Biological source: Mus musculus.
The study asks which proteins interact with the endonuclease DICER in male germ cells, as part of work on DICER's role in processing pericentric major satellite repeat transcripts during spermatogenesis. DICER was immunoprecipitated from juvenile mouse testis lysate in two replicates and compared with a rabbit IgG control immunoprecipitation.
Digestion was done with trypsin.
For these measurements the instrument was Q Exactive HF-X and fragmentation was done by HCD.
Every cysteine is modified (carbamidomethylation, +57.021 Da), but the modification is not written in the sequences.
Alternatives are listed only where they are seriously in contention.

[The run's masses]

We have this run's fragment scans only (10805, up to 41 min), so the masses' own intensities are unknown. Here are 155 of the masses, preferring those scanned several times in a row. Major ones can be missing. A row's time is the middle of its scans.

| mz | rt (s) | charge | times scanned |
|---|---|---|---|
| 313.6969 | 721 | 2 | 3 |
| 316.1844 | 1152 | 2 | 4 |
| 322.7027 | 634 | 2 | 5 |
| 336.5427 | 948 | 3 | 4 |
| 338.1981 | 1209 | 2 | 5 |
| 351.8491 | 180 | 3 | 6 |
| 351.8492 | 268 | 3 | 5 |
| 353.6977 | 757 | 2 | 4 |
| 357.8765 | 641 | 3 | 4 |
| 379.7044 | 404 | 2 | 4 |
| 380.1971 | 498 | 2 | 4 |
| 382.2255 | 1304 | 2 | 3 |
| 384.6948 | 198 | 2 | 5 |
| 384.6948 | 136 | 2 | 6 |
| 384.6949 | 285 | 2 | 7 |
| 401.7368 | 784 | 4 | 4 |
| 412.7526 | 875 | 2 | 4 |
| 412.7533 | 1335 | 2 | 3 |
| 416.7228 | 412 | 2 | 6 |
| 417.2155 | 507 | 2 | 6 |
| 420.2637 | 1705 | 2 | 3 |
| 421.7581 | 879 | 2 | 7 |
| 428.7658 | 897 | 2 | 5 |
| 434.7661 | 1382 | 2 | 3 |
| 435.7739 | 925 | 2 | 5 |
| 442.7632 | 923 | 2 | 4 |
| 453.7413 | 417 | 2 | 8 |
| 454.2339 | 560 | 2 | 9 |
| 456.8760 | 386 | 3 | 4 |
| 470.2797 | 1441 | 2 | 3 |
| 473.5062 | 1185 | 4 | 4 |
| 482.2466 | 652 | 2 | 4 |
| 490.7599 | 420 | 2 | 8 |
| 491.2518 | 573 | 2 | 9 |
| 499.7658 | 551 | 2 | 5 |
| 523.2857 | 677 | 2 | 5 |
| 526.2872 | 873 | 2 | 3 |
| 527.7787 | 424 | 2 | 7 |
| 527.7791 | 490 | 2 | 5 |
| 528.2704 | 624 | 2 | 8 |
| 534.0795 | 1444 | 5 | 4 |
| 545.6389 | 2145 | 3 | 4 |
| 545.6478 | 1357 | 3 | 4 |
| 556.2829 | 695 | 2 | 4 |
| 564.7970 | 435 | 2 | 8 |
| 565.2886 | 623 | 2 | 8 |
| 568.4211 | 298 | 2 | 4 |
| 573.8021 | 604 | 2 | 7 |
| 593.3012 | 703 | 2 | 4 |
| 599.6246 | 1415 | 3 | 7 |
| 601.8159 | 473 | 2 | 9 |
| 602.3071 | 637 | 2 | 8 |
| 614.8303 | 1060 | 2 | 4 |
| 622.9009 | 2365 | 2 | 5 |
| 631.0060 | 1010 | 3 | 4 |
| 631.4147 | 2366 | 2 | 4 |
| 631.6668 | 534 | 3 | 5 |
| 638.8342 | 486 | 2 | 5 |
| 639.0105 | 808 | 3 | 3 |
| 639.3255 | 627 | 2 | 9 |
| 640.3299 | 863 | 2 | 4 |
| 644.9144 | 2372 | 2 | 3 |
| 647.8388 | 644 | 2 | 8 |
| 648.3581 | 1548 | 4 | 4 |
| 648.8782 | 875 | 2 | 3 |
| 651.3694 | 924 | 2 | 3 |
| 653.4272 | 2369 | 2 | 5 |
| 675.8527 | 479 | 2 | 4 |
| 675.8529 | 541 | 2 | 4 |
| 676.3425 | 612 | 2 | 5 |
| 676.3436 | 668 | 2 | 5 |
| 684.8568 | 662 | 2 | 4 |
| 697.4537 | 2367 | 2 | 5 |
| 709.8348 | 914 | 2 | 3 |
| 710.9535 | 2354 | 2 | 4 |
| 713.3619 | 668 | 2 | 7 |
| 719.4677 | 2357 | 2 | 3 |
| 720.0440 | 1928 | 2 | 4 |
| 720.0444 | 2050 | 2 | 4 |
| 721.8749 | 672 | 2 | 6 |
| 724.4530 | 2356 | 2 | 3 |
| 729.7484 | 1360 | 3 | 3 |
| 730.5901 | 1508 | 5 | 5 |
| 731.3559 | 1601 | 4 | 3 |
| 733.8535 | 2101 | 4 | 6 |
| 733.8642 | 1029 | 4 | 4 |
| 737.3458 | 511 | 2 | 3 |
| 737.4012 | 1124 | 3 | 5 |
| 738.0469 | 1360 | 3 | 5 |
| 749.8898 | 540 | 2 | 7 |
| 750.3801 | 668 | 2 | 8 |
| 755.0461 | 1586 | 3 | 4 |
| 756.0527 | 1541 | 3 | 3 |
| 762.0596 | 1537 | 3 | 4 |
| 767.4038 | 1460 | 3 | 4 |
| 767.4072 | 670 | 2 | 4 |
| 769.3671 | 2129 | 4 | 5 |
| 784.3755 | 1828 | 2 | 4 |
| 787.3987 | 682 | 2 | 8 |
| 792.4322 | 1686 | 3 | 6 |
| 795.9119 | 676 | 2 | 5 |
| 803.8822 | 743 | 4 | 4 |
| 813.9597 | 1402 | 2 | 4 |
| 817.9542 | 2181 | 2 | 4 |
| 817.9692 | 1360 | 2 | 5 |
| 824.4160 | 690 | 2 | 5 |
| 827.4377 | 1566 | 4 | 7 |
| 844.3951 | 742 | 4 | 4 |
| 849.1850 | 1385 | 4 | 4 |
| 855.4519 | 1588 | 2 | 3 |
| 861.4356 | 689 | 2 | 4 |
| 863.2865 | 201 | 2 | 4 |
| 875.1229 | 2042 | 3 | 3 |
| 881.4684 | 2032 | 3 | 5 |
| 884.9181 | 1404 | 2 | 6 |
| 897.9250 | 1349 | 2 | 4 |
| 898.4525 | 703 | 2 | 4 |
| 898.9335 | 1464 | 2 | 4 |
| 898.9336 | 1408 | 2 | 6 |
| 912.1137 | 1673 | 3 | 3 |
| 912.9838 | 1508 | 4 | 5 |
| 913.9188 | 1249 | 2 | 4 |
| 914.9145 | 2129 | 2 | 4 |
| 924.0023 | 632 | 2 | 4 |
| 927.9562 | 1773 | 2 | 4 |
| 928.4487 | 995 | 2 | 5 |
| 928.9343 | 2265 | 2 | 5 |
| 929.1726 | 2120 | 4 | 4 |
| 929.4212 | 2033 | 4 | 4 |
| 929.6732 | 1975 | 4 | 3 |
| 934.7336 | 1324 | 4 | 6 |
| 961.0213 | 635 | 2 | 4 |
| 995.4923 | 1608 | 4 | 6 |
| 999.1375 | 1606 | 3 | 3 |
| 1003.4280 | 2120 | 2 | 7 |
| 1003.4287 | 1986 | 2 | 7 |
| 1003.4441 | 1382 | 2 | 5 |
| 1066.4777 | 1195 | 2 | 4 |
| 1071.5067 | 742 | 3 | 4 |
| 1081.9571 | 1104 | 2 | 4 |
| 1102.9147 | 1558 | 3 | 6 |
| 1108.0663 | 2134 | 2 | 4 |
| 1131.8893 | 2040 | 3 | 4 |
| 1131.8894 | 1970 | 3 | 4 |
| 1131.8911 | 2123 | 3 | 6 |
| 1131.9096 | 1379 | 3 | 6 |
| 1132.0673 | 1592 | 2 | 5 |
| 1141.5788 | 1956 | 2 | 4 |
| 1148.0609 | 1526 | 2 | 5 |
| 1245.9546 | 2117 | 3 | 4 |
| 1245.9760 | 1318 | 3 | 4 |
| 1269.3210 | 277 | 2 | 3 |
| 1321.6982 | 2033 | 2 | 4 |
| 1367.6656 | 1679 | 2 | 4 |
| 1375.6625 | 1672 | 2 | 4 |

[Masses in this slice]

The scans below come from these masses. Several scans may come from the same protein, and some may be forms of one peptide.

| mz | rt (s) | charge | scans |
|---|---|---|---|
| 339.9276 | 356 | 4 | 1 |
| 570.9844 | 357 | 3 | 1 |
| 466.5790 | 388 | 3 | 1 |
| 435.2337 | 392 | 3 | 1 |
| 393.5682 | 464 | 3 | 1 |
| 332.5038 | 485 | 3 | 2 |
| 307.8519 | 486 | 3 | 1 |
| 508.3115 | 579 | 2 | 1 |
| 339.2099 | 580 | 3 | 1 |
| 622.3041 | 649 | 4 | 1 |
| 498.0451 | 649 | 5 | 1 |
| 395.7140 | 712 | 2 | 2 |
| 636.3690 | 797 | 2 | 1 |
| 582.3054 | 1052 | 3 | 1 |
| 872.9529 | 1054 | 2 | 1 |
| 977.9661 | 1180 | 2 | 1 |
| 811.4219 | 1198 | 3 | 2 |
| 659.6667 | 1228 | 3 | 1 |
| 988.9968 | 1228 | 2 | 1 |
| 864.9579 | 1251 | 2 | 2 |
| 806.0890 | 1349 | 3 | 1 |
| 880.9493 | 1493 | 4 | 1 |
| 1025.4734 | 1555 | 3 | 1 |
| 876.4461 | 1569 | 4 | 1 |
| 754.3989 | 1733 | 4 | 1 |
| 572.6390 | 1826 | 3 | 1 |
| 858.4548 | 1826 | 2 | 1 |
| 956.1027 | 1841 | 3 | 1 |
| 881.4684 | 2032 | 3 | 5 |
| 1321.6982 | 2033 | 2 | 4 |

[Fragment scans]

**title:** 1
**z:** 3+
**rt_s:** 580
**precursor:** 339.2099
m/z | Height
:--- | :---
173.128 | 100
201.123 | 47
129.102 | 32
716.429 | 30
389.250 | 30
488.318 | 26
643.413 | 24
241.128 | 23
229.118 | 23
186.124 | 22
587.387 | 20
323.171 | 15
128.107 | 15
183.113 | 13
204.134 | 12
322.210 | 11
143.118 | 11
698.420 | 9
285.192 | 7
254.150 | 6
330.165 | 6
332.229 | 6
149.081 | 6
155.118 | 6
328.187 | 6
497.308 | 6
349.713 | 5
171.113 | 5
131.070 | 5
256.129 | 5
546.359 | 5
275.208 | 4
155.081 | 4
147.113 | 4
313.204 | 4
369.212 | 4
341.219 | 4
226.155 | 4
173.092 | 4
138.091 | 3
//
Peptide: VTVEVVGKGK
Match probability: 0.99
Protein: Endoribonuclease Dicer (Dicer1, Q8R418)
Labelled peaks: y1-H2O = 129.102, y1 = 147.113, a2 = 173.128, b2-H2O = 183.113, y2-H2O = 186.124, b2 = 201.123, y2 = 204.134, VE internal = 229.118, VGK internal = 285.192, VEV internal = 328.187, TVE internal = 330.165, y3 = 332.229, y7-H2O++ = 349.713, y4 = 389.250, y5 = 488.318, y6 = 587.387, y7-H2O = 698.420, y7 = 716.429

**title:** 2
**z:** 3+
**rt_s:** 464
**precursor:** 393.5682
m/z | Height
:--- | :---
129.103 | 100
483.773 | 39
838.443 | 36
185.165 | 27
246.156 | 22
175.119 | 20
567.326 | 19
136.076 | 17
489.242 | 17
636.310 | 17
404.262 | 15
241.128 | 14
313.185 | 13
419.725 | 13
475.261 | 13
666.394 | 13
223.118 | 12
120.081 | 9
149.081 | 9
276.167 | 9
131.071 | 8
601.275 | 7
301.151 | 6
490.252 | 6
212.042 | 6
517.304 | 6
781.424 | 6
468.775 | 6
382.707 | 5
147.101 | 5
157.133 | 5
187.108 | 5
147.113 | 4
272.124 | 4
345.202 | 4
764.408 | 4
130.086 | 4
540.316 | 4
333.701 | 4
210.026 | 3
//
Peptide: VIKGDVYKTR
Match probability: 0.99
Protein: Kinesin-like protein KIF23 (Kif23, E9Q5G3)
Labelled peaks: Y immonium = 136.076, y1 = 175.119, a2 = 185.165, GDV internal = 272.124, y2 = 276.167, KGD internal = 301.151, y5++ = 333.701, y3 = 404.262, y7++ = 419.725, y8-NH3++ = 475.261, y8++ = 483.773, y9++ = 540.316, y4 = 567.326, y5 = 666.394, y6 = 781.424, y7 = 838.443

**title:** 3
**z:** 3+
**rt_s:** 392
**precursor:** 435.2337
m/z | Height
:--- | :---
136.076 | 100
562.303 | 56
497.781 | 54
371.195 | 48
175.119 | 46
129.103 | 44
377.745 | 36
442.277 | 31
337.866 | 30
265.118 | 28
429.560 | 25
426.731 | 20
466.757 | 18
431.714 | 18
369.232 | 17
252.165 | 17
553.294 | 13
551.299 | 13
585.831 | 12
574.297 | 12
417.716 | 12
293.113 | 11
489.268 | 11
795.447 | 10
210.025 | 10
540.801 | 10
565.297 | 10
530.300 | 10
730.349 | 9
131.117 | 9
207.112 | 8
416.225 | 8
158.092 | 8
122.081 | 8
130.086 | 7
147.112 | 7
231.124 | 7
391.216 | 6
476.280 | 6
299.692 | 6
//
Peptide: YEQERRPAVR
Match probability: 0.99
Protein: Scaffold attachment factor B1 (Safb, D3YXK2)
Labelled peaks: Y immonium = 136.076, y1-NH3 = 158.092, y1 = 175.119, a2 = 265.118, b2 = 293.113, y5++ = 299.692, y8+++ = 337.866, y6-NH3++ = 369.232, y6++ = 377.745, p-NH3+++ = 429.560, b6++ = 431.714, y4 = 442.277, y8-NH3++ = 497.781, y9-NH3++ = 562.303, b9++ = 565.297

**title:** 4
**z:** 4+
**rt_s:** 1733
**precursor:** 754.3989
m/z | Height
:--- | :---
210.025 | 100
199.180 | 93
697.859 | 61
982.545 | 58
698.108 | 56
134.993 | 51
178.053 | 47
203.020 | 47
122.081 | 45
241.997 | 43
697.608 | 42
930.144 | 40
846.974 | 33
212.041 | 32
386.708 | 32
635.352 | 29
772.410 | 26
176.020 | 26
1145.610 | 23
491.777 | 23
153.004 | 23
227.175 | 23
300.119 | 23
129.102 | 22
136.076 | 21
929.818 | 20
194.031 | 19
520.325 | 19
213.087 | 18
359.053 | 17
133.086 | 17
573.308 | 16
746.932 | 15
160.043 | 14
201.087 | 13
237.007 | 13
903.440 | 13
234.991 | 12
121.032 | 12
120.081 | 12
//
Peptide: LIPDSIGKDIEKACQSIYPLHDVFVR picked at isotope +1
Match probability: 0.45
Alternatives: LIPDSIGKDIEKACQ(deam)SIYPLHDVFVR (prob. 0.10)
Protein: Small ribosomal subunit protein eS1 (Rps3a, P97351), if the peptide is right
Labelled peaks (first sequence): F immonium = 120.081, Y immonium = 136.076, a2 = 199.180, b2 = 227.175, PDS internal = 300.119, y6++ = 386.708, y8++ = 491.777, y4 = 520.325, y9++ = 573.308, y5 = 635.352, y24++++ = 697.608, y24++++ iso1 = 697.859, y24++++ iso2 = 698.108, y6 = 772.410, y8 = 982.545, y9 = 1145.610

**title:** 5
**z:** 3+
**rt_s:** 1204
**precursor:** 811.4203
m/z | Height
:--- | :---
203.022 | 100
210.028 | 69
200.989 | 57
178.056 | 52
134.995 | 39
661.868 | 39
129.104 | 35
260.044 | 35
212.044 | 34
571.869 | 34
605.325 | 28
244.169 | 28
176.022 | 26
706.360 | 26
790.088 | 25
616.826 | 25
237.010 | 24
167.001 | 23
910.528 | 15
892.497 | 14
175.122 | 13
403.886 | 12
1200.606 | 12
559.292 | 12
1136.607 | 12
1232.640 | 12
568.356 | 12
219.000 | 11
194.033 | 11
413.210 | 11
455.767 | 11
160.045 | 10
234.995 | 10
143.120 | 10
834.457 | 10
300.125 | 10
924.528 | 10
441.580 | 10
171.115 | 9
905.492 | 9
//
Peptide: SPVRELLEM(ox)EPETAKFSPAER
Match probability: 0.90
Protein: Endoribonuclease Dicer (Dicer1, Q8R418)
Labelled peaks: y1 = 175.122, y5 = 559.292, y11++ = 616.826, y6 = 706.360, p-CH4SO+++ = 790.088, y7 = 834.457, y8 = 905.492, b8 = 924.528, b10-CH4SO = 1136.607, b10 = 1200.606, y11 = 1232.640

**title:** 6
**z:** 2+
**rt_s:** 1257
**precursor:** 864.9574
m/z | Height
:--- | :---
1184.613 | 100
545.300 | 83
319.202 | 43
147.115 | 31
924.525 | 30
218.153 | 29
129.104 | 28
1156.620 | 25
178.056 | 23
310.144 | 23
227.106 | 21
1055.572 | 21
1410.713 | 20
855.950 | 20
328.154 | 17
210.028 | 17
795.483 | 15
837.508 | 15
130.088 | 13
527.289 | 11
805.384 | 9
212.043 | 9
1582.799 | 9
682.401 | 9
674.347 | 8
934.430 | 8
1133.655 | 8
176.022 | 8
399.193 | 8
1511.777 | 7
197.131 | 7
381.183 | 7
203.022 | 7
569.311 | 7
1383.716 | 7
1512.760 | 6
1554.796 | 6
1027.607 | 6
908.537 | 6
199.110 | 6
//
Peptide: SPVRELLEMEPETAK
Match probability: 0.90
Protein: Endoribonuclease Dicer (Dicer1, Q8R418)
Labelled peaks: y1-H2O = 129.104, y1-NH3 = 130.088, y1 = 147.115, PV internal = 197.131, EP-CO internal = 199.110, y2 = 218.153, EP internal = 227.106, PET-H2O internal = 310.144, y3 = 319.202, PET internal = 328.154, PETA internal = 399.193, y5-H2O = 527.289, y5 = 545.300, b5 = 569.311, y6 = 674.347, b6 = 682.401, b7 = 795.483, y7 = 805.384, p-H2O++ = 855.950, b8 = 924.525, y8 = 934.430, b9 = 1055.572, a10 = 1156.620, b10 = 1184.613, b12 = 1410.713, a14 = 1554.796, b14 = 1582.799

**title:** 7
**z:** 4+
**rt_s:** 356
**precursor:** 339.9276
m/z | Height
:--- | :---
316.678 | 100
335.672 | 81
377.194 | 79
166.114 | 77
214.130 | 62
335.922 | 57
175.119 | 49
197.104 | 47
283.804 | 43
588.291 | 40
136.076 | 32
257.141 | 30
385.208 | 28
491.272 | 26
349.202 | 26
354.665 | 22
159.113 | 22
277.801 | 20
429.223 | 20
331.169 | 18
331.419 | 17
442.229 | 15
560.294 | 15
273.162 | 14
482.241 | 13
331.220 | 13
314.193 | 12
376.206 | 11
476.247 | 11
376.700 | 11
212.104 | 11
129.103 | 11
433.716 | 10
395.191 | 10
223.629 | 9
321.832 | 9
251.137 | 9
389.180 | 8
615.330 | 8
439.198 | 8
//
Peptide: GRYPNHSVDRR
Match probability: 0.99
Protein: Scaffold attachment factor B1 (Safb, D3YXK2)
Labelled peaks: Y immonium = 136.076, y2++ = 166.114, y1 = 175.119, b2-NH3 = 197.104, PN internal = 212.104, b2 = 214.130, y3++ = 223.629, y6+++ = 257.141, y4++ = 273.162, y2-NH3 = 314.193, y5++ = 316.678, y2 = 331.220, p-NH3++++ = 335.672, p-NH3++++ iso1 = 335.922, a3 = 349.202, b6-NH3++ = 354.665, y6-H2O++ = 376.206, b3 = 377.194, y6++ = 385.208, y3-NH3 = 429.223, y7-NH3++ = 433.716, HSVD internal = 439.198, y7++ = 442.229, y8-NH3++ = 482.241, a5 = 560.294, b5 = 588.291

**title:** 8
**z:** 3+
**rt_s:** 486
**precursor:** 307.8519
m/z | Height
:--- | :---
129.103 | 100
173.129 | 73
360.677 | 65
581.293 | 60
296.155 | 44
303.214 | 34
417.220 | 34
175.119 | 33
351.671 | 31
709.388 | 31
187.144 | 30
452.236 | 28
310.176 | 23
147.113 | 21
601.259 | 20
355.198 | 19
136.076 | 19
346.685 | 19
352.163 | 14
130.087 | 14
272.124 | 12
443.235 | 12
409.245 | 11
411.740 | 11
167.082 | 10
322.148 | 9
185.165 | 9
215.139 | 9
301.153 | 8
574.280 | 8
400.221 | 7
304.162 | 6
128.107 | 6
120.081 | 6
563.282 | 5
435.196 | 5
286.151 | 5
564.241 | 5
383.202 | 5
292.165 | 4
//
Against scan 2, the neutral mass is about 257.15 Da lighter. Shifted by that mass, divided by the ion's charge: scan 2's y3 to 147.113 (y1 here), y4 to 310.176 (y2 here), y5 to 409.245 (y3 here), y7 to 581.293 (y5 here), y8++ to 355.198 (y6++ here).
Peptide: VIKGDVYK
Match probability: 0.99
Protein: Kinesin-like protein KIF23 (Kif23, E9Q5G3)
Labelled peaks: y1-H2O = 129.103, y1-NH3 = 130.087, Y immonium = 136.076, y1 = 147.113, a2 = 185.165, GDV internal = 272.124, y2-H2O = 292.165, KGD internal = 301.153, y2 = 310.176, y6-NH3++ = 346.685, y6++ = 355.198, KGDV internal = 400.221, y3 = 409.245, y7++ = 411.740, y5-H2O = 563.282, y5 = 581.293, y6 = 709.388

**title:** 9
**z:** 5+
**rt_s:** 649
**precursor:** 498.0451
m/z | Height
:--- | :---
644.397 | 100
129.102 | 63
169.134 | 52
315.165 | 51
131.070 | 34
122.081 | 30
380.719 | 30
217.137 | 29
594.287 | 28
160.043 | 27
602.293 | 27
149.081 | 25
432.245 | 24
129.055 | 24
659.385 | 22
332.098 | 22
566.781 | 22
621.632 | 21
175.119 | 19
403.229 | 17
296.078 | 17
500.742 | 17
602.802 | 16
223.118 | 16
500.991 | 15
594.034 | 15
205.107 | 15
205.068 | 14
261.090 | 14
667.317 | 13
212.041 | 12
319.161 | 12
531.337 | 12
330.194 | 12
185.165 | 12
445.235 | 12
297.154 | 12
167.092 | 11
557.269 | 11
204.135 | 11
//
Peptide: LMELHGEGGSSGKAAGDETGAKVER
Match probability: 0.90
Protein: Small ribosomal subunit protein eS1 (Rps3a, P97351)
Labelled peaks: y1 = 175.119, a2 = 217.137, y6++ = 330.194, y7++ = 380.719, y3 = 403.229, y8++ = 445.235, y11++ = 566.781, y12++ = 602.293, y20+++ = 621.632, y6 = 659.385, y21+++ = 667.317

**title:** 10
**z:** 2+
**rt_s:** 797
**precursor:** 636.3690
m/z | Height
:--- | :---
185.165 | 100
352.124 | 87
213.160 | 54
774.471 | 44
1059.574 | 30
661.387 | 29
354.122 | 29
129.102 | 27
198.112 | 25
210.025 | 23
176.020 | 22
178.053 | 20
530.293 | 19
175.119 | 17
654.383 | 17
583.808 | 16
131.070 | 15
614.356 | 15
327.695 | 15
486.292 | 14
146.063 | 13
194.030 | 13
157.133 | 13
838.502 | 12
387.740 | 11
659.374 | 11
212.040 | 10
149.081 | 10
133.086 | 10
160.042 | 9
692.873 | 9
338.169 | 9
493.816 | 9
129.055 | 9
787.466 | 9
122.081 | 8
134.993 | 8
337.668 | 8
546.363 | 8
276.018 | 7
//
Peptide: VISGQKLEIER
Match probability: 0.90
Protein: Kinesin-like protein KIF23 (Kif23, E9Q5G3)
Labelled peaks: y1 = 175.119, a2 = 185.165, b2 = 213.160, y9++ = 530.293, y5 = 659.374, y6 = 787.466, y9 = 1059.574

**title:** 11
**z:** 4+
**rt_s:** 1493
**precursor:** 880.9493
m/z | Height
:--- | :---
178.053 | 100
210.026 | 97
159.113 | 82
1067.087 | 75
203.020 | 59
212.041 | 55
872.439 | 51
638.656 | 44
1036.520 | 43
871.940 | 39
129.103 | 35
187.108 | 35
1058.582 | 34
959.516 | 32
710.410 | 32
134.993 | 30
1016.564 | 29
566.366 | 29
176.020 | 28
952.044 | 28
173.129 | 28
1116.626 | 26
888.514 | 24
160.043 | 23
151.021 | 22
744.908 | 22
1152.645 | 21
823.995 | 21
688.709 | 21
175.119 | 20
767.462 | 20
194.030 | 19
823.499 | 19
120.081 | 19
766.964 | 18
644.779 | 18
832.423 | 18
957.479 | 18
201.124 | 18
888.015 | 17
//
Peptide: QGPPHTPDDGSGAAVTEQELLALDTIRPEHVLR picked at isotope +1
Match probability: 0.75
Alternatives: Q(deam)GPPHTPDDGSGAAVTEQELLALDTIRPEHVLR (prob. 0.10)
Protein: Protein unc-119 homolog B (Unc119b, Q8C4B4)
Labelled peaks (first sequence): y1 = 175.119, b14++ = 644.779, y12++ = 710.410, y14++ = 823.499, y14++ iso1 = 823.995, y15++ = 888.015, y7-H2O = 888.514, y16++ = 952.044, y17++ = 1016.564, y18-NH3++ = 1058.582, y18++ = 1067.087, y19++ = 1116.626

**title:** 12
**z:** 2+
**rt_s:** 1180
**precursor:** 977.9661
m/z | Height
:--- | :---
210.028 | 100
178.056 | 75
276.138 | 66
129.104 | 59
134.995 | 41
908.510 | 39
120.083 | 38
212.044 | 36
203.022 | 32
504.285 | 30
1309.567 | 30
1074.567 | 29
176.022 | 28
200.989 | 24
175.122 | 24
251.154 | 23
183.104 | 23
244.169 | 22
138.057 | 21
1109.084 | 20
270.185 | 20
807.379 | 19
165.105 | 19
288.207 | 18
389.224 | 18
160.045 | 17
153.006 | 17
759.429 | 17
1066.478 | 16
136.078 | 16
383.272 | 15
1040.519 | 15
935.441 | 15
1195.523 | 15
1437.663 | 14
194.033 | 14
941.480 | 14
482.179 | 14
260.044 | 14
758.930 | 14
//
Peptide: FQLEKNEMQGMDSELR
Match probability: 0.90
Protein: Endoribonuclease Dicer (Dicer1, Q8R418)
Labelled peaks: F immonium = 120.083, y1 = 175.122, b2 = 276.138, y2 = 288.207, b3 = 389.224, y4 = 504.285, y7 = 807.379, y8 = 935.441, y9 = 1066.478, y10 = 1195.523, y11 = 1309.567, y12 = 1437.663

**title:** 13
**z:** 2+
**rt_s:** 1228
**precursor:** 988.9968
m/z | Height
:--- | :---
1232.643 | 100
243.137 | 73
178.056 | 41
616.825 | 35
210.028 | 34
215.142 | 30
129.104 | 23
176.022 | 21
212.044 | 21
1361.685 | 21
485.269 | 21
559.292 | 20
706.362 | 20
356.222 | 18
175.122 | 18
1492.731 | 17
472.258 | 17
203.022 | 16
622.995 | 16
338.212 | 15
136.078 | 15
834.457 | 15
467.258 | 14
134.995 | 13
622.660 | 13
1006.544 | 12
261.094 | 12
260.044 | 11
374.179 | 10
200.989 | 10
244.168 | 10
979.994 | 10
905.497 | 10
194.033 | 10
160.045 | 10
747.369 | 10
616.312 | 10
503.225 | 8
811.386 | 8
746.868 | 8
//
Compared with scan 5, this peptide measures about 455.26 Da lighter. Recurring here: that scan's y1, y5, y6, y7, y8, y11 and y11++.
Peptide: ELLEMEPETAKFSPAER
Match probability: 0.90
Protein: Endoribonuclease Dicer (Dicer1, Q8R418)
Labelled peaks: y1 = 175.122, a2 = 215.142, b2 = 243.137, EM internal = 261.094, b3-H2O = 338.212, b3 = 356.222, LEM internal = 374.179, b4-H2O = 467.258, y4 = 472.258, b4 = 485.269, LEME internal = 503.225, y5 = 559.292, b5 = 616.312, y11++ = 616.825, y6 = 706.362, y13++ = 746.868, y13++ iso1 = 747.369, y14++ = 811.386, y7 = 834.457, y8 = 905.497, p-H2O++ = 979.994, y9 = 1006.544, y11 = 1232.643, y12 = 1361.685, y13 = 1492.731

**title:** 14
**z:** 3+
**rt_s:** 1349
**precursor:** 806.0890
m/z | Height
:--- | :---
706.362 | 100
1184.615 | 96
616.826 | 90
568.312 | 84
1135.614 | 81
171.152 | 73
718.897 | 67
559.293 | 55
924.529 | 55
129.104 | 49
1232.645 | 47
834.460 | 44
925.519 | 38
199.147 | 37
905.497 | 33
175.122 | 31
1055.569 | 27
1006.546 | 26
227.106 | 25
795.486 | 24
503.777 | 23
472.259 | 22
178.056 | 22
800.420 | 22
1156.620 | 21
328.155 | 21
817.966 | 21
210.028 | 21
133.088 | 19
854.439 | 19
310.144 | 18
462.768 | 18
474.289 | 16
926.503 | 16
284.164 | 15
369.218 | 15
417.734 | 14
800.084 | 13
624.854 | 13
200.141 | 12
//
Compared with scan 5, this peptide measures about 15.99 Da lighter. Recurring here: that scan's b8, y1, y5, y6, y7, y8, y11 and y11++. Moved by the same mass: that scan's b10 to 1184.615.
Peptide: SPVRELLEMEPETAKFSPAER
Match probability: 0.90
Protein: Endoribonuclease Dicer (Dicer1, Q8R418)
Labelled peaks: y1 = 175.122, AK internal = 200.141, EP internal = 227.106, b3 = 284.164, PET-H2O internal = 310.144, PET internal = 328.155, y7++ = 417.734, b8++ = 462.768, y4 = 472.259, y9++ = 503.777, y5 = 559.293, y11++ = 616.826, y6 = 706.362, b7 = 795.486, p-H2O+++ = 800.084, p-NH3+++ = 800.420, y7 = 834.460, y8 = 905.497, b8 = 924.529, y9 = 1006.546, b9 = 1055.569, a10 = 1156.620, b10 = 1184.615, y11 = 1232.645

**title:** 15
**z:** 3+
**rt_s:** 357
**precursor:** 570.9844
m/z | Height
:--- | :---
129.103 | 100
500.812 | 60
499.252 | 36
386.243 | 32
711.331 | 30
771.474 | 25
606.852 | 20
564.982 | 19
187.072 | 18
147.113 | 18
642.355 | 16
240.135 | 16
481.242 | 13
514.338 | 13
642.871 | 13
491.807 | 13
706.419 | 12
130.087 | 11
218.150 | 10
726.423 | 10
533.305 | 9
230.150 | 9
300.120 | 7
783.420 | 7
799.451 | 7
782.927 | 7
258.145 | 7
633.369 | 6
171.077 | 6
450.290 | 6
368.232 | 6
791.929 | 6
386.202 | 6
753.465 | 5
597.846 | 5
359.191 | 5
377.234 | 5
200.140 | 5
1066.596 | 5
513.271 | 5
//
Peptide: KENPNQTAVIKPFPK
Match probability: 0.80
Protein: Metabotropic glutamate receptor 5 (Grm5, Q3UVX5), if the peptide is right
Labelled peaks: y1-H2O = 129.103, y1-NH3 = 130.087, y1 = 147.113, a2 = 230.150, b2-H2O = 240.135, b2 = 258.145, y8++ = 450.290, y9-H2O++ = 491.807, y9++ = 500.812, p-H2O+++ = 564.982, b6 = 711.331, b14++ = 782.927, y14-NH3++ = 783.420, y14++ = 791.929

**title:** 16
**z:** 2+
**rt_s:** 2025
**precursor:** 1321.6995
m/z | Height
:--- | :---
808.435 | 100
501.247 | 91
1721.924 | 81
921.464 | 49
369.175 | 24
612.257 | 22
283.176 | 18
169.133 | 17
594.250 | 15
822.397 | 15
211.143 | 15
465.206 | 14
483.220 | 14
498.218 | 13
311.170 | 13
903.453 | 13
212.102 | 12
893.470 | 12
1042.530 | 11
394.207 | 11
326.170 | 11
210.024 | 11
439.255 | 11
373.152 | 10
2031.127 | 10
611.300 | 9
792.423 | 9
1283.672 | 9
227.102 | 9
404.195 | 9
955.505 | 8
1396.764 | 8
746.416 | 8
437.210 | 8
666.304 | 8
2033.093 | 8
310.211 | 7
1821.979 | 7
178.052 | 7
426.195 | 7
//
Peptide: GGPVGDEPLVPEVILQSFPPLPPCK
Match probability: 0.99
Protein: Kinesin-like protein KIF23 (Kif23, E9Q5G3)
Labelled peaks: PL internal = 211.143, b3 = 212.102, EP internal = 227.102, a4 = 283.176, PLV internal = 310.211, b4 = 311.170, VPE internal = 326.170, PVGD internal = 369.175, y3 = 404.195, EPLV internal = 439.255, b6-H2O = 465.206, b6 = 483.220, PVGDE internal = 498.218, y4 = 501.247, b7-H2O = 594.250, b7 = 612.257, y7 = 808.435, b9 = 822.397, a10 = 893.470, b10-H2O = 903.453, b10 = 921.464, y8 = 955.505, y9 = 1042.530, y11 = 1283.672, y12 = 1396.764, y15 = 1721.924, y18 = 2031.127

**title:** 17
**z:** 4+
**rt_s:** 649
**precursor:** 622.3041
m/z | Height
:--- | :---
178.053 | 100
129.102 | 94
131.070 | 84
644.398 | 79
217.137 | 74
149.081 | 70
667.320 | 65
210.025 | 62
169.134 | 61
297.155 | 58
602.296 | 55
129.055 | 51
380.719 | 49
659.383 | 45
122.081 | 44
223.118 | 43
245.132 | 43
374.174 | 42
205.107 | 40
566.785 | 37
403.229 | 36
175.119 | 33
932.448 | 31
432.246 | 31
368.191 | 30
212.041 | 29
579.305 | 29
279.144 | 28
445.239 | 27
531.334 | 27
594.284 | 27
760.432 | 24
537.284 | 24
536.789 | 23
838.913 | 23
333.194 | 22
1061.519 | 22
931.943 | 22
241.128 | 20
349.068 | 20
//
Same neutral mass as scan 9, at another charge and at about the same time. The peaks in common include scan 9's y1, y3, y6, y7++, y8++, y11++, y12++ and y21+++.
Peptide: LMELHGEGGSSGKAAGDETGAKVER
Match probability: 0.99
Protein: Small ribosomal subunit protein eS1 (Rps3a, P97351)
Labelled peaks: y1 = 175.119, a2 = 217.137, b2 = 245.132, b3 = 374.174, y7++ = 380.719, y3 = 403.229, y8++ = 445.239, y11++ = 566.785, y12++ = 602.296, y6 = 659.383, y21+++ = 667.320, y7 = 760.432, y18++ = 838.913, y20++ = 931.943, y20++ iso1 = 932.448, y10 = 1061.519

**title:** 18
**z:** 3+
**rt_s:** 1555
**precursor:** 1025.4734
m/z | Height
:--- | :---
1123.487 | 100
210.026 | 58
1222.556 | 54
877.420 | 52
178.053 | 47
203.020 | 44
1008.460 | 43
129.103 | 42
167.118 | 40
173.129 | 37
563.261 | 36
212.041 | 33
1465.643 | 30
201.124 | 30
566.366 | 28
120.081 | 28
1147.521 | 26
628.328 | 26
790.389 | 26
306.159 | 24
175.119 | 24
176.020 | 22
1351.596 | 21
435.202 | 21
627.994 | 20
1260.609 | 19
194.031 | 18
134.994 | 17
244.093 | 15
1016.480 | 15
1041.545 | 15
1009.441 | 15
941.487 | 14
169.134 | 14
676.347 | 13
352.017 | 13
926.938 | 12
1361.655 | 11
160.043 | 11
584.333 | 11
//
Peptide: LKEAQNTCAMLTTFNEVDMSNIQEMR
Match probability: 0.98
Protein: Dihydrolipoyllysine-residue succinyltransferase component of 2-oxoglutarate dehydrogenase complex, mitochondrial (Dlst, Q9D2G2)
Labelled peaks: F immonium = 120.081, y1 = 175.119, NE internal = 244.093, y2 = 306.159, y3 = 435.202, y4 = 563.261, y5 = 676.347, y6 = 790.389, y7 = 877.420, b16++ = 926.938, y8 = 1008.460, b9 = 1016.480, y9 = 1123.487, b10 = 1147.521, y10 = 1222.556, b11 = 1260.609, y11 = 1351.596, b12 = 1361.655, y12 = 1465.643

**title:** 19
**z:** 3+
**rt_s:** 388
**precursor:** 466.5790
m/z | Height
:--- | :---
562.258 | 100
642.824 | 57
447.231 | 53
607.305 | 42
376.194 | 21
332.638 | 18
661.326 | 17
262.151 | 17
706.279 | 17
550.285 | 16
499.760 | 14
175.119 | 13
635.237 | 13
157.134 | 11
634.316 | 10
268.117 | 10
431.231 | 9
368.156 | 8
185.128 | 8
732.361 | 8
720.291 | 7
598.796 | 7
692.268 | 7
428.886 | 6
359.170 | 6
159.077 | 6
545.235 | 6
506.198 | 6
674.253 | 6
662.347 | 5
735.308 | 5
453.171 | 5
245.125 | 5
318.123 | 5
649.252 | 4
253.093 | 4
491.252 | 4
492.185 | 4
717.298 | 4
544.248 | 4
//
Peptide: IANTHLNRESSR
Match probability: 0.99
Protein: Kinesin-like protein KIF23 (Kif23, E9Q5G3)
Labelled peaks: a2 = 157.134, y1 = 175.119, b2 = 185.128, y2-NH3 = 245.125, y2 = 262.151, y11+++ = 428.886, y7++ = 431.231, y8-NH3++ = 491.252, y8++ = 499.760, y9++ = 550.285, y10-NH3++ = 598.796, y10++ = 607.305, y11++ = 642.824

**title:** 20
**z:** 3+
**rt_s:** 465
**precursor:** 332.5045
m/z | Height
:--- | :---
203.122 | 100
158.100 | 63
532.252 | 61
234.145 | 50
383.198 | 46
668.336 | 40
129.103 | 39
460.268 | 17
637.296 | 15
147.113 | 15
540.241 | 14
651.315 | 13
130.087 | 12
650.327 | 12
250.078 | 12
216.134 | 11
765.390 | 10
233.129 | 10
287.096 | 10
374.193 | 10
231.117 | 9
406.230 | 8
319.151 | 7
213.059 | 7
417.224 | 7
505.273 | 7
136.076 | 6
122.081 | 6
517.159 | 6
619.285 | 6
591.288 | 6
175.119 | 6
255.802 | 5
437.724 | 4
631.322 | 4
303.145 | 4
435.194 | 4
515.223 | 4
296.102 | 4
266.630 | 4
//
Peptide: MVPYRDSK
Match probability: 0.99
Protein: Kinesin-like protein KIF23 (Kif23, E9Q5G3)
Labelled peaks: y1-H2O = 129.103, y1-NH3 = 130.087, Y immonium = 136.076, y1 = 147.113, a2 = 203.122, y2-H2O = 216.134, b2 = 231.117, y2 = 234.145, y6+++ = 255.802, y6-H2O++ = 374.193, y6++ = 383.198, PYR internal = 417.224, y4 = 505.273, PYRD internal = 532.252, PYRDS internal = 619.285, y5-H2O = 650.327, y5-NH3 = 651.315, y5 = 668.336, y6 = 765.390

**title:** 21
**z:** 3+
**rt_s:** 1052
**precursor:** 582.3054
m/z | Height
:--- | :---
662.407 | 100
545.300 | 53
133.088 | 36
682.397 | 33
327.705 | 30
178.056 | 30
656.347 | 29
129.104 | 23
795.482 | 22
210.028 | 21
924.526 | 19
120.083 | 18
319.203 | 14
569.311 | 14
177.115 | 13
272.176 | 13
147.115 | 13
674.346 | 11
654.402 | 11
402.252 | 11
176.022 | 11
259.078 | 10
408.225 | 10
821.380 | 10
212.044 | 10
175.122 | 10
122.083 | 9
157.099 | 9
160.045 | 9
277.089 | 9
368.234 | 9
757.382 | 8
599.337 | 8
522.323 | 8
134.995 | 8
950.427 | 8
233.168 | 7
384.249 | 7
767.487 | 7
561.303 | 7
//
Relative to scan 6, the neutral mass is about 15.99 Da heavier. The peaks in common include that scan's b5, b6, b7, b8, y1, y3, y5 and y6. Shifted by that mass: that scan's y7 to 821.380, y8 to 950.427.
Peptide: SPVRELLEM(ox)EPETAK
Match probability: 0.90
Protein: Endoribonuclease Dicer (Dicer1, Q8R418)
Labelled peaks: y1-H2O = 129.104, y1 = 147.115, a2 = 157.099, y3 = 319.203, y5 = 545.300, b5 = 569.311, a6 = 654.402, y6 = 674.346, b6 = 682.397, y7-CH4SO = 757.382, a7 = 767.487, b7 = 795.482, y7 = 821.380, b8 = 924.526, y8 = 950.427

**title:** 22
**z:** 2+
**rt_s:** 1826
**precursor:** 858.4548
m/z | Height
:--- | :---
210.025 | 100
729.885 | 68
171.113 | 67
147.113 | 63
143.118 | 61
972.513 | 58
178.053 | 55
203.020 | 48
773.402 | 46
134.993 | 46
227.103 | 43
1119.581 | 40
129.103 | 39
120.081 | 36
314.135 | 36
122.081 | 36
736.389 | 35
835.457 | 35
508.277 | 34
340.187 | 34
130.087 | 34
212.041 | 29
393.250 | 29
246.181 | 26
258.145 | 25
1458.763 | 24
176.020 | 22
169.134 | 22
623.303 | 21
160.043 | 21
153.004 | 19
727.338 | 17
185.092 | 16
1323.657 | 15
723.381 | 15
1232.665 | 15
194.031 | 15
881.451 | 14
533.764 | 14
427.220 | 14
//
Peptide: AVSPELFHVIDDFVK
Match probability: 0.99
Protein: Endoribonuclease Dicer (Dicer1, Q8R418)
Labelled peaks: F immonium = 120.081, y1-H2O = 129.103, y1-NH3 = 130.087, a2 = 143.118, y1 = 147.113, b2 = 171.113, SP internal = 185.092, PE internal = 227.103, y2 = 246.181, b3 = 258.145, SPE internal = 314.135, PEL internal = 340.187, y3 = 393.250, SPEL internal = 427.220, y4 = 508.277, y5 = 623.303, PELFHV internal = 723.381, y12++ = 729.885, y6 = 736.389, y13++ = 773.402, y7 = 835.457, b8 = 881.451, y8 = 972.513, y9 = 1119.581, y10 = 1232.665, b12 = 1323.657, y12 = 1458.763

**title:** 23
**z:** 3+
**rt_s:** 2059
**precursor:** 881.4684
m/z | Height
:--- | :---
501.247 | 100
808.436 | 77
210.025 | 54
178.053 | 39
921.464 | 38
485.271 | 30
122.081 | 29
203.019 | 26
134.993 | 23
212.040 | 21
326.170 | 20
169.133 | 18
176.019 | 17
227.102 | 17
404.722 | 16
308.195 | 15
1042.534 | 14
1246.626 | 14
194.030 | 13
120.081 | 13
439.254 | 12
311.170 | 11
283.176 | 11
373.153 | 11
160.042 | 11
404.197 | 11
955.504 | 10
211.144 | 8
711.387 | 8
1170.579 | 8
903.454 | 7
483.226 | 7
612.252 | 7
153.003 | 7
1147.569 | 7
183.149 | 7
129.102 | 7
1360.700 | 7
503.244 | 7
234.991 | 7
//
The same neutral mass as scan 16, in a different charge state. The peaks in common include scan 16's b4, b10, y3, y4, y7, y8 and y9.
Peptide: GGPVGDEPLVPEVILQSFPPLPPCK
Match probability: 0.99
Protein: Kinesin-like protein KIF23 (Kif23, E9Q5G3)
Labelled peaks: F immonium = 120.081, y1-H2O = 129.102, PL-CO internal = 183.149, PL internal = 211.144, EP internal = 227.102, a4 = 283.176, PPL internal = 308.195, b4 = 311.170, VPE internal = 326.170, y3 = 404.197, y7++ = 404.722, EPLV internal = 439.254, y4 = 501.247, y6 = 711.387, y7 = 808.436, b10-H2O = 903.454, b10 = 921.464, y8 = 955.504, y9 = 1042.534, b12 = 1147.569, b13 = 1246.626

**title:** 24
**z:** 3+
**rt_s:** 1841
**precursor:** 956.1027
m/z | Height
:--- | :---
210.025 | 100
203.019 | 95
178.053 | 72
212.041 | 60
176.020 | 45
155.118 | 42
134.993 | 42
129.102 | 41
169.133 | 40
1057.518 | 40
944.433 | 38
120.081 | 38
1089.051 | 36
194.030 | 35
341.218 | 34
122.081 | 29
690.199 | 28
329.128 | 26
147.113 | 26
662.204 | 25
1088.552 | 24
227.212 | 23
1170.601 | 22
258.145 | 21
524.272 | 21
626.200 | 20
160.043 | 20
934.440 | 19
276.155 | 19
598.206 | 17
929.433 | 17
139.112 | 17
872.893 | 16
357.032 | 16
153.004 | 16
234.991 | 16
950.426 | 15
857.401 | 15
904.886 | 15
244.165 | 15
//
Peptide: CMFDHPDAEKTLNHLISGFETFEK
Match probability: 0.90
Protein: Endoribonuclease Dicer (Dicer1, Q8R418)
Labelled peaks: F immonium = 120.081, y1-H2O = 129.102, y1 = 147.113, y2-H2O = 258.145, y2 = 276.155, y4 = 524.272, y7 = 857.401, y8 = 944.433, p-NH3+++ = 950.426, y9 = 1057.518, y19++ = 1088.552, y19++ iso1 = 1089.051, y10 = 1170.601

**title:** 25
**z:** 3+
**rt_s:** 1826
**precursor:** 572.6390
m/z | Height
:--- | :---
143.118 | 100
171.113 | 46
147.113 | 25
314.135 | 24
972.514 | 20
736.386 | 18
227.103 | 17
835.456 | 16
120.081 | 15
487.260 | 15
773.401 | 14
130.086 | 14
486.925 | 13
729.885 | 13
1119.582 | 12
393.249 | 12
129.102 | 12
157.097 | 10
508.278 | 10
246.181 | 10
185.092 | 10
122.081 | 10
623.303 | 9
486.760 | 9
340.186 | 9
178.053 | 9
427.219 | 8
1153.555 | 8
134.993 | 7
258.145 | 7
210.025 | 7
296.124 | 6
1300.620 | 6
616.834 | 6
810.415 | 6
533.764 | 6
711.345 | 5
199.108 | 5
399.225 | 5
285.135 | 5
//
The same neutral mass as scan 22, at another charge and at about the same time. The peaks in common include scan 22's y4, y5, y6, y7, y8, y9, y12++ and y13++.
Peptide: AVSPELFHVIDDFVK
Match probability: 0.99
Protein: Endoribonuclease Dicer (Dicer1, Q8R418)
Labelled peaks: F immonium = 120.081, y1-H2O = 129.102, y1-NH3 = 130.086, a2 = 143.118, y1 = 147.113, SP-CO internal = 157.097, b2 = 171.113, SP internal = 185.092, PE-CO internal = 199.108, PE internal = 227.103, y2 = 246.181, b3 = 258.145, FH internal = 285.135, SPE-H2O internal = 296.124, SPE internal = 314.135, PEL internal = 340.186, y3 = 393.249, SPEL internal = 427.219, y8++ = 486.760, y12+++ = 486.925, y12+++ iso1 = 487.260, y4 = 508.278, y10++ = 616.834, y5 = 623.303, y12++ = 729.885, y6 = 736.386, y13++ = 773.401, y7 = 835.456, y8 = 972.514, y9 = 1119.582

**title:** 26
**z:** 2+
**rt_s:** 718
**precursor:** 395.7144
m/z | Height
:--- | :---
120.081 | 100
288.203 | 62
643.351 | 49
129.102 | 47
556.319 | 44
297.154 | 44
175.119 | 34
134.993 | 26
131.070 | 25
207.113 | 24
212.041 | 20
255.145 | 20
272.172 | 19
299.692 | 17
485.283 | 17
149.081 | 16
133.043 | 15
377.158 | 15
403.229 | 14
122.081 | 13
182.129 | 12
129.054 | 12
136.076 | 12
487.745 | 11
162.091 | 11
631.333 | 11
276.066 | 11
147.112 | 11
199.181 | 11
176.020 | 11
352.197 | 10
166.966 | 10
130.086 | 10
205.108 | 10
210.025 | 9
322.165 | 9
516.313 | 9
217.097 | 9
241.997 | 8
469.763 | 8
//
Peptide: FSANVPR
Match probability: 0.99
Protein: Endoribonuclease Dicer (Dicer1, Q8R418)
Labelled peaks: F immonium = 120.081, y1 = 175.119, a2 = 207.113, b2-H2O = 217.097, y2-NH3 = 255.145, y2 = 272.172, y4 = 485.283, y5 = 556.319, y6 = 643.351

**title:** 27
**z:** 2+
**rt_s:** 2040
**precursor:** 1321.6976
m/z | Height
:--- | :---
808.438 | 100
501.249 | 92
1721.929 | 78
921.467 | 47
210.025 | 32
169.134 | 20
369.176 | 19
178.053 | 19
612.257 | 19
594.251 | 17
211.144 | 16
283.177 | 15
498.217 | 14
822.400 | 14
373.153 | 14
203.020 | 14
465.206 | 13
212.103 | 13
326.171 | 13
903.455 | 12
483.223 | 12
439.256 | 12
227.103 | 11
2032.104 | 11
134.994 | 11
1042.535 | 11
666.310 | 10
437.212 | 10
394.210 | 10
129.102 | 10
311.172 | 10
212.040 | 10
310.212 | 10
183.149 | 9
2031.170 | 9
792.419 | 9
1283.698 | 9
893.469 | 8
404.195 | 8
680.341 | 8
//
The same neutral mass as scan 23, in a different charge state and at about the same time. Shared peaks include scan 23's b4, b10, y3, y4, y7 and y9.
Peptide: GGPVGDEPLVPEVILQSFPPLPPCK
Match probability: 0.90
Protein: Kinesin-like protein KIF23 (Kif23, E9Q5G3)
Labelled peaks: y1-H2O = 129.102, PL-CO internal = 183.149, PL internal = 211.144, b3 = 212.103, EP internal = 227.103, a4 = 283.177, PLV internal = 310.212, b4 = 311.172, VPE internal = 326.171, PVGD internal = 369.176, y3 = 404.195, EPLV internal = 439.256, b6-H2O = 465.206, b6 = 483.223, PVGDE internal = 498.217, y4 = 501.249, b7-H2O = 594.251, b7 = 612.257, y7 = 808.438, b9 = 822.400, a10 = 893.469, b10-H2O = 903.455, b10 = 921.467, y9 = 1042.535, y15 = 1721.929

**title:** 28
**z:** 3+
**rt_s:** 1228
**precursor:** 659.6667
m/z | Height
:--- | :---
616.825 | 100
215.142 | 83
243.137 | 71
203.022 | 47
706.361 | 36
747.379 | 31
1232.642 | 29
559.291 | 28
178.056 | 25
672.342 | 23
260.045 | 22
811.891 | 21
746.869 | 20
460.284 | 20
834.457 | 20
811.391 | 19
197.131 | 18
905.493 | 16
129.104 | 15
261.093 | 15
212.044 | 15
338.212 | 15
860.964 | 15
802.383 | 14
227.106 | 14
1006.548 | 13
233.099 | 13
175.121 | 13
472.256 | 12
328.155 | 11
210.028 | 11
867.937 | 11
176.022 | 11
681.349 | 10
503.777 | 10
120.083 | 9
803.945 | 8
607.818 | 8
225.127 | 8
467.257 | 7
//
Same neutral mass as scan 13, in a different charge state and at about the same time. The peaks in common include that scan's y6, y7, y8, y9, y11, y11++, y13++ and y14++.
Peptide: ELLEMEPETAKFSPAER
Match probability: 0.90
Protein: Endoribonuclease Dicer (Dicer1, Q8R418)
Labelled peaks: F immonium = 120.083, y1 = 175.121, a2 = 215.142, b2-H2O = 225.127, EP internal = 227.106, EM-CO internal = 233.099, b2 = 243.137, EM internal = 261.093, PET internal = 328.155, b3-H2O = 338.212, b4-H2O = 467.257, y4 = 472.256, y9++ = 503.777, y5 = 559.291, y11-H2O++ = 607.818, y11++ = 616.825, y12-H2O++ = 672.342, y12++ = 681.349, y6 = 706.361, y13++ = 746.869, y14-H2O++ = 802.383, y14++ = 811.391, y14++ iso1 = 811.891, y7 = 834.457, y15++ = 867.937, y8 = 905.493, y9 = 1006.548, y11 = 1232.642

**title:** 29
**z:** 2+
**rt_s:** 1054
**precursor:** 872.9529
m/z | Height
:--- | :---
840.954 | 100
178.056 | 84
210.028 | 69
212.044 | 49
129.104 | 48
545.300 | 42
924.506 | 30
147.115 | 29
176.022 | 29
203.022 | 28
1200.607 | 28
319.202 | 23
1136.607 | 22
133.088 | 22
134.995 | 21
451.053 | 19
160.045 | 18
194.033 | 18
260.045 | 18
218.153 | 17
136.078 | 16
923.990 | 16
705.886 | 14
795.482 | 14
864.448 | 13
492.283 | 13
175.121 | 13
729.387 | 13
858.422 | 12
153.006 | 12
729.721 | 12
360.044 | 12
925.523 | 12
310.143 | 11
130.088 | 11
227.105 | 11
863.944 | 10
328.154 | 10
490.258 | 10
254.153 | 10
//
Same neutral mass as scan 21, in a different charge state and at about the same time. The peaks in common include that scan's b7, y1, y3 and y5.
Peptide: SPVRELLEM(ox)EPETAK
Match probability: 0.90
Protein: Endoribonuclease Dicer (Dicer1, Q8R418)
Labelled peaks: y1-H2O = 129.104, y1-NH3 = 130.088, y1 = 147.115, y2 = 218.153, PET-H2O internal = 310.143, y3 = 319.202, PET internal = 328.154, y5 = 545.300, b7 = 795.482, p-CH4SO++ = 840.954, p-H2O++ = 863.944, p-NH3++ = 864.448, b10-CH4SO = 1136.607, b10 = 1200.607

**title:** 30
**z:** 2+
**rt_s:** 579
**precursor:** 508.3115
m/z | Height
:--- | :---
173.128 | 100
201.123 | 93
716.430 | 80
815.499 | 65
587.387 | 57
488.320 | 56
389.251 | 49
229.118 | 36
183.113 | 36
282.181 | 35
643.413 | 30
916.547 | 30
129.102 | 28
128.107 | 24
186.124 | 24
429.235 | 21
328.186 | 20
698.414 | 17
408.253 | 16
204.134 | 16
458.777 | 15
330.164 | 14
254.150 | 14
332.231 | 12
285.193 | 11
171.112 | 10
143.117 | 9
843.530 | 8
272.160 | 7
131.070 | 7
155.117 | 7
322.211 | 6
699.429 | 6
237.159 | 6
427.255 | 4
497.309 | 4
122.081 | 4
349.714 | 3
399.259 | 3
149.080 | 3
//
Same neutral mass as scan 1, at another charge and at about the same time. Recurring here: that scan's b2, y2, y3, y4, y5, y6 and y7.
Peptide: VTVEVVGKGK
Match probability: 0.99
Protein: Endoribonuclease Dicer (Dicer1, Q8R418)
Labelled peaks: y1-H2O = 129.102, a2 = 173.128, b2-H2O = 183.113, y2-H2O = 186.124, b2 = 201.123, y2 = 204.134, VE internal = 229.118, b3-H2O = 282.181, VGK internal = 285.193, VEV internal = 328.186, TVE internal = 330.164, y3 = 332.231, y7-H2O++ = 349.714, y4 = 389.251, y8++ = 408.253, VEVV internal = 427.255, b4 = 429.235, y9++ = 458.777, y5 = 488.320, y6 = 587.387, y7-H2O = 698.414, y7 = 716.430, y8 = 815.499, y9 = 916.547

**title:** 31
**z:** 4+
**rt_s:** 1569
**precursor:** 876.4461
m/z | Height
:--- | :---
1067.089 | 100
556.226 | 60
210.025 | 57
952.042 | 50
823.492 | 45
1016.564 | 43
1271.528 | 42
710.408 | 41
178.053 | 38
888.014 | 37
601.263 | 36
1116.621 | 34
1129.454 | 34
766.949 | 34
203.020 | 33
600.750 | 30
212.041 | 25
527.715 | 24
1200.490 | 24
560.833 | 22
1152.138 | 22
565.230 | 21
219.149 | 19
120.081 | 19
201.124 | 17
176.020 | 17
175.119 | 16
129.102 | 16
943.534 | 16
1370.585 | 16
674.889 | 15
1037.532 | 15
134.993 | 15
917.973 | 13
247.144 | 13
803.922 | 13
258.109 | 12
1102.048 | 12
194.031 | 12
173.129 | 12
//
Peptide: (pyro)-QGPPHTPDDGSGAAVTEQELLALDTIRPEHVLR
Match probability: 0.90
Protein: Protein unc-119 homolog B (Unc119b, Q8C4B4)
Labelled peaks: VT-CO internal = 173.129, y1 = 175.119, VT internal = 201.124, EQ internal = 258.109, b11-H2O++ = 527.715, b12-H2O++ = 556.226, y9++ = 560.833, b12++ = 565.230, b13++ = 600.750, y11++ = 674.889, y12++ = 710.408, y13++ = 766.949, y14++ = 823.492, y15++ = 888.014, y16-NH3++ = 943.534, y16++ = 952.042, y17++ = 1016.564, y18++ = 1067.089, y19++ = 1116.621, b12 = 1129.454, y20++ = 1152.138, b13 = 1200.490, b14 = 1271.528

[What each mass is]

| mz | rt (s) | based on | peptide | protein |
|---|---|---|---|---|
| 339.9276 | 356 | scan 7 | GRYPNHSVDRR | Safb |
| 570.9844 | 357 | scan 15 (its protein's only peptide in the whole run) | KENPNQTAVIKPFPK (uncertain) | Grm5, if the peptide is right (rests on one peptide) |
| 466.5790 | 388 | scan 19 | IANTHLNRESSR | Kif23 |
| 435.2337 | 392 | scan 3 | YEQERRPAVR | Safb |
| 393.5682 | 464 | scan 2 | VIKGDVYKTR | Kif23 |
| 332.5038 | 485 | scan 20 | MVPYRDSK | Kif23 |
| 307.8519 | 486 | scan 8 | VIKGDVYK | Kif23 |
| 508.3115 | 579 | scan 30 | VTVEVVGKGK | Dicer1 |
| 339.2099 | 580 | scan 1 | VTVEVVGKGK | Dicer1 |
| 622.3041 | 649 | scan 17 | LMELHGEGGSSGKAAGDETGAKVER | Rps3a |
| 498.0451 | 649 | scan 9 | LMELHGEGGSSGKAAGDETGAKVER | Rps3a |
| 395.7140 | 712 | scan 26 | FSANVPR | Dicer1 |
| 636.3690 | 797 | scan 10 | VISGQKLEIER | Kif23 |
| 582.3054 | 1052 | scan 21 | SPVRELLEM(ox)EPETAK | Dicer1 |
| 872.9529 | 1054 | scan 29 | SPVRELLEM(ox)EPETAK | Dicer1 |
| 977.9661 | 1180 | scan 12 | FQLEKNEMQGMDSELR | Dicer1 |
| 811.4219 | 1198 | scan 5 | SPVRELLEM(ox)EPETAKFSPAER | Dicer1 |
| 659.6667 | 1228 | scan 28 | ELLEMEPETAKFSPAER | Dicer1 |
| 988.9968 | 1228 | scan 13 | ELLEMEPETAKFSPAER | Dicer1 |
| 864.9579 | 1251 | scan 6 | SPVRELLEMEPETAK | Dicer1 |
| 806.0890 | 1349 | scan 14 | SPVRELLEMEPETAKFSPAER | Dicer1 |
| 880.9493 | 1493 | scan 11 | QGPPHTPDDGSGAAVTEQELLALDTIRPEHVLR picked at isotope +1 (uncertain) | Unc119b |
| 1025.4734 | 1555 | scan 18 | LKEAQNTCAMLTTFNEVDMSNIQEMR | Dlst |
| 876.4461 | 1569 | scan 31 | (pyro)-QGPPHTPDDGSGAAVTEQELLALDTIRPEHVLR | Unc119b |
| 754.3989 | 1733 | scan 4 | LIPDSIGKDIEKACQSIYPLHDVFVR picked at isotope +1 (only a guess) | Rps3a, if the peptide is right |
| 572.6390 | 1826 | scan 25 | AVSPELFHVIDDFVK | Dicer1 |
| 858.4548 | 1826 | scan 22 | AVSPELFHVIDDFVK | Dicer1 |
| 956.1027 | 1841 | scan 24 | CMFDHPDAEKTLNHLISGFETFEK | Dicer1 |
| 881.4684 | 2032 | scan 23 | GGPVGDEPLVPEVILQSFPPLPPCK | Kif23 |
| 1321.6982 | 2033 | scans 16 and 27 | GGPVGDEPLVPEVILQSFPPLPPCK | Kif23 |

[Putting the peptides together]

- Scans 1, 5, 6, 12, 13, 14, 21, 22, 24, 25, 26, 28, 29 and 30: 8 peptides of Endoribonuclease Dicer (Dicer1, Q8R418). These scans cover residues 1642-1665, 1754-1784, 1839-1866 and 1874-1883 of its 1916 residues.
- Scans 2, 8, 10, 16, 19, 20, 23 and 27: 6 peptides of Kinesin-like protein KIF23 (Kif23, E9Q5G3). These scans cover residues 289-300, 385-392, 461-485, 551-561 and 868-877 of its 953 residues.
- Scans 3 and 7: 2 peptides of Scaffold attachment factor B1 (Safb, D3YXK2). These scans cover residues 723-732 and 777-787 of its 937 residues.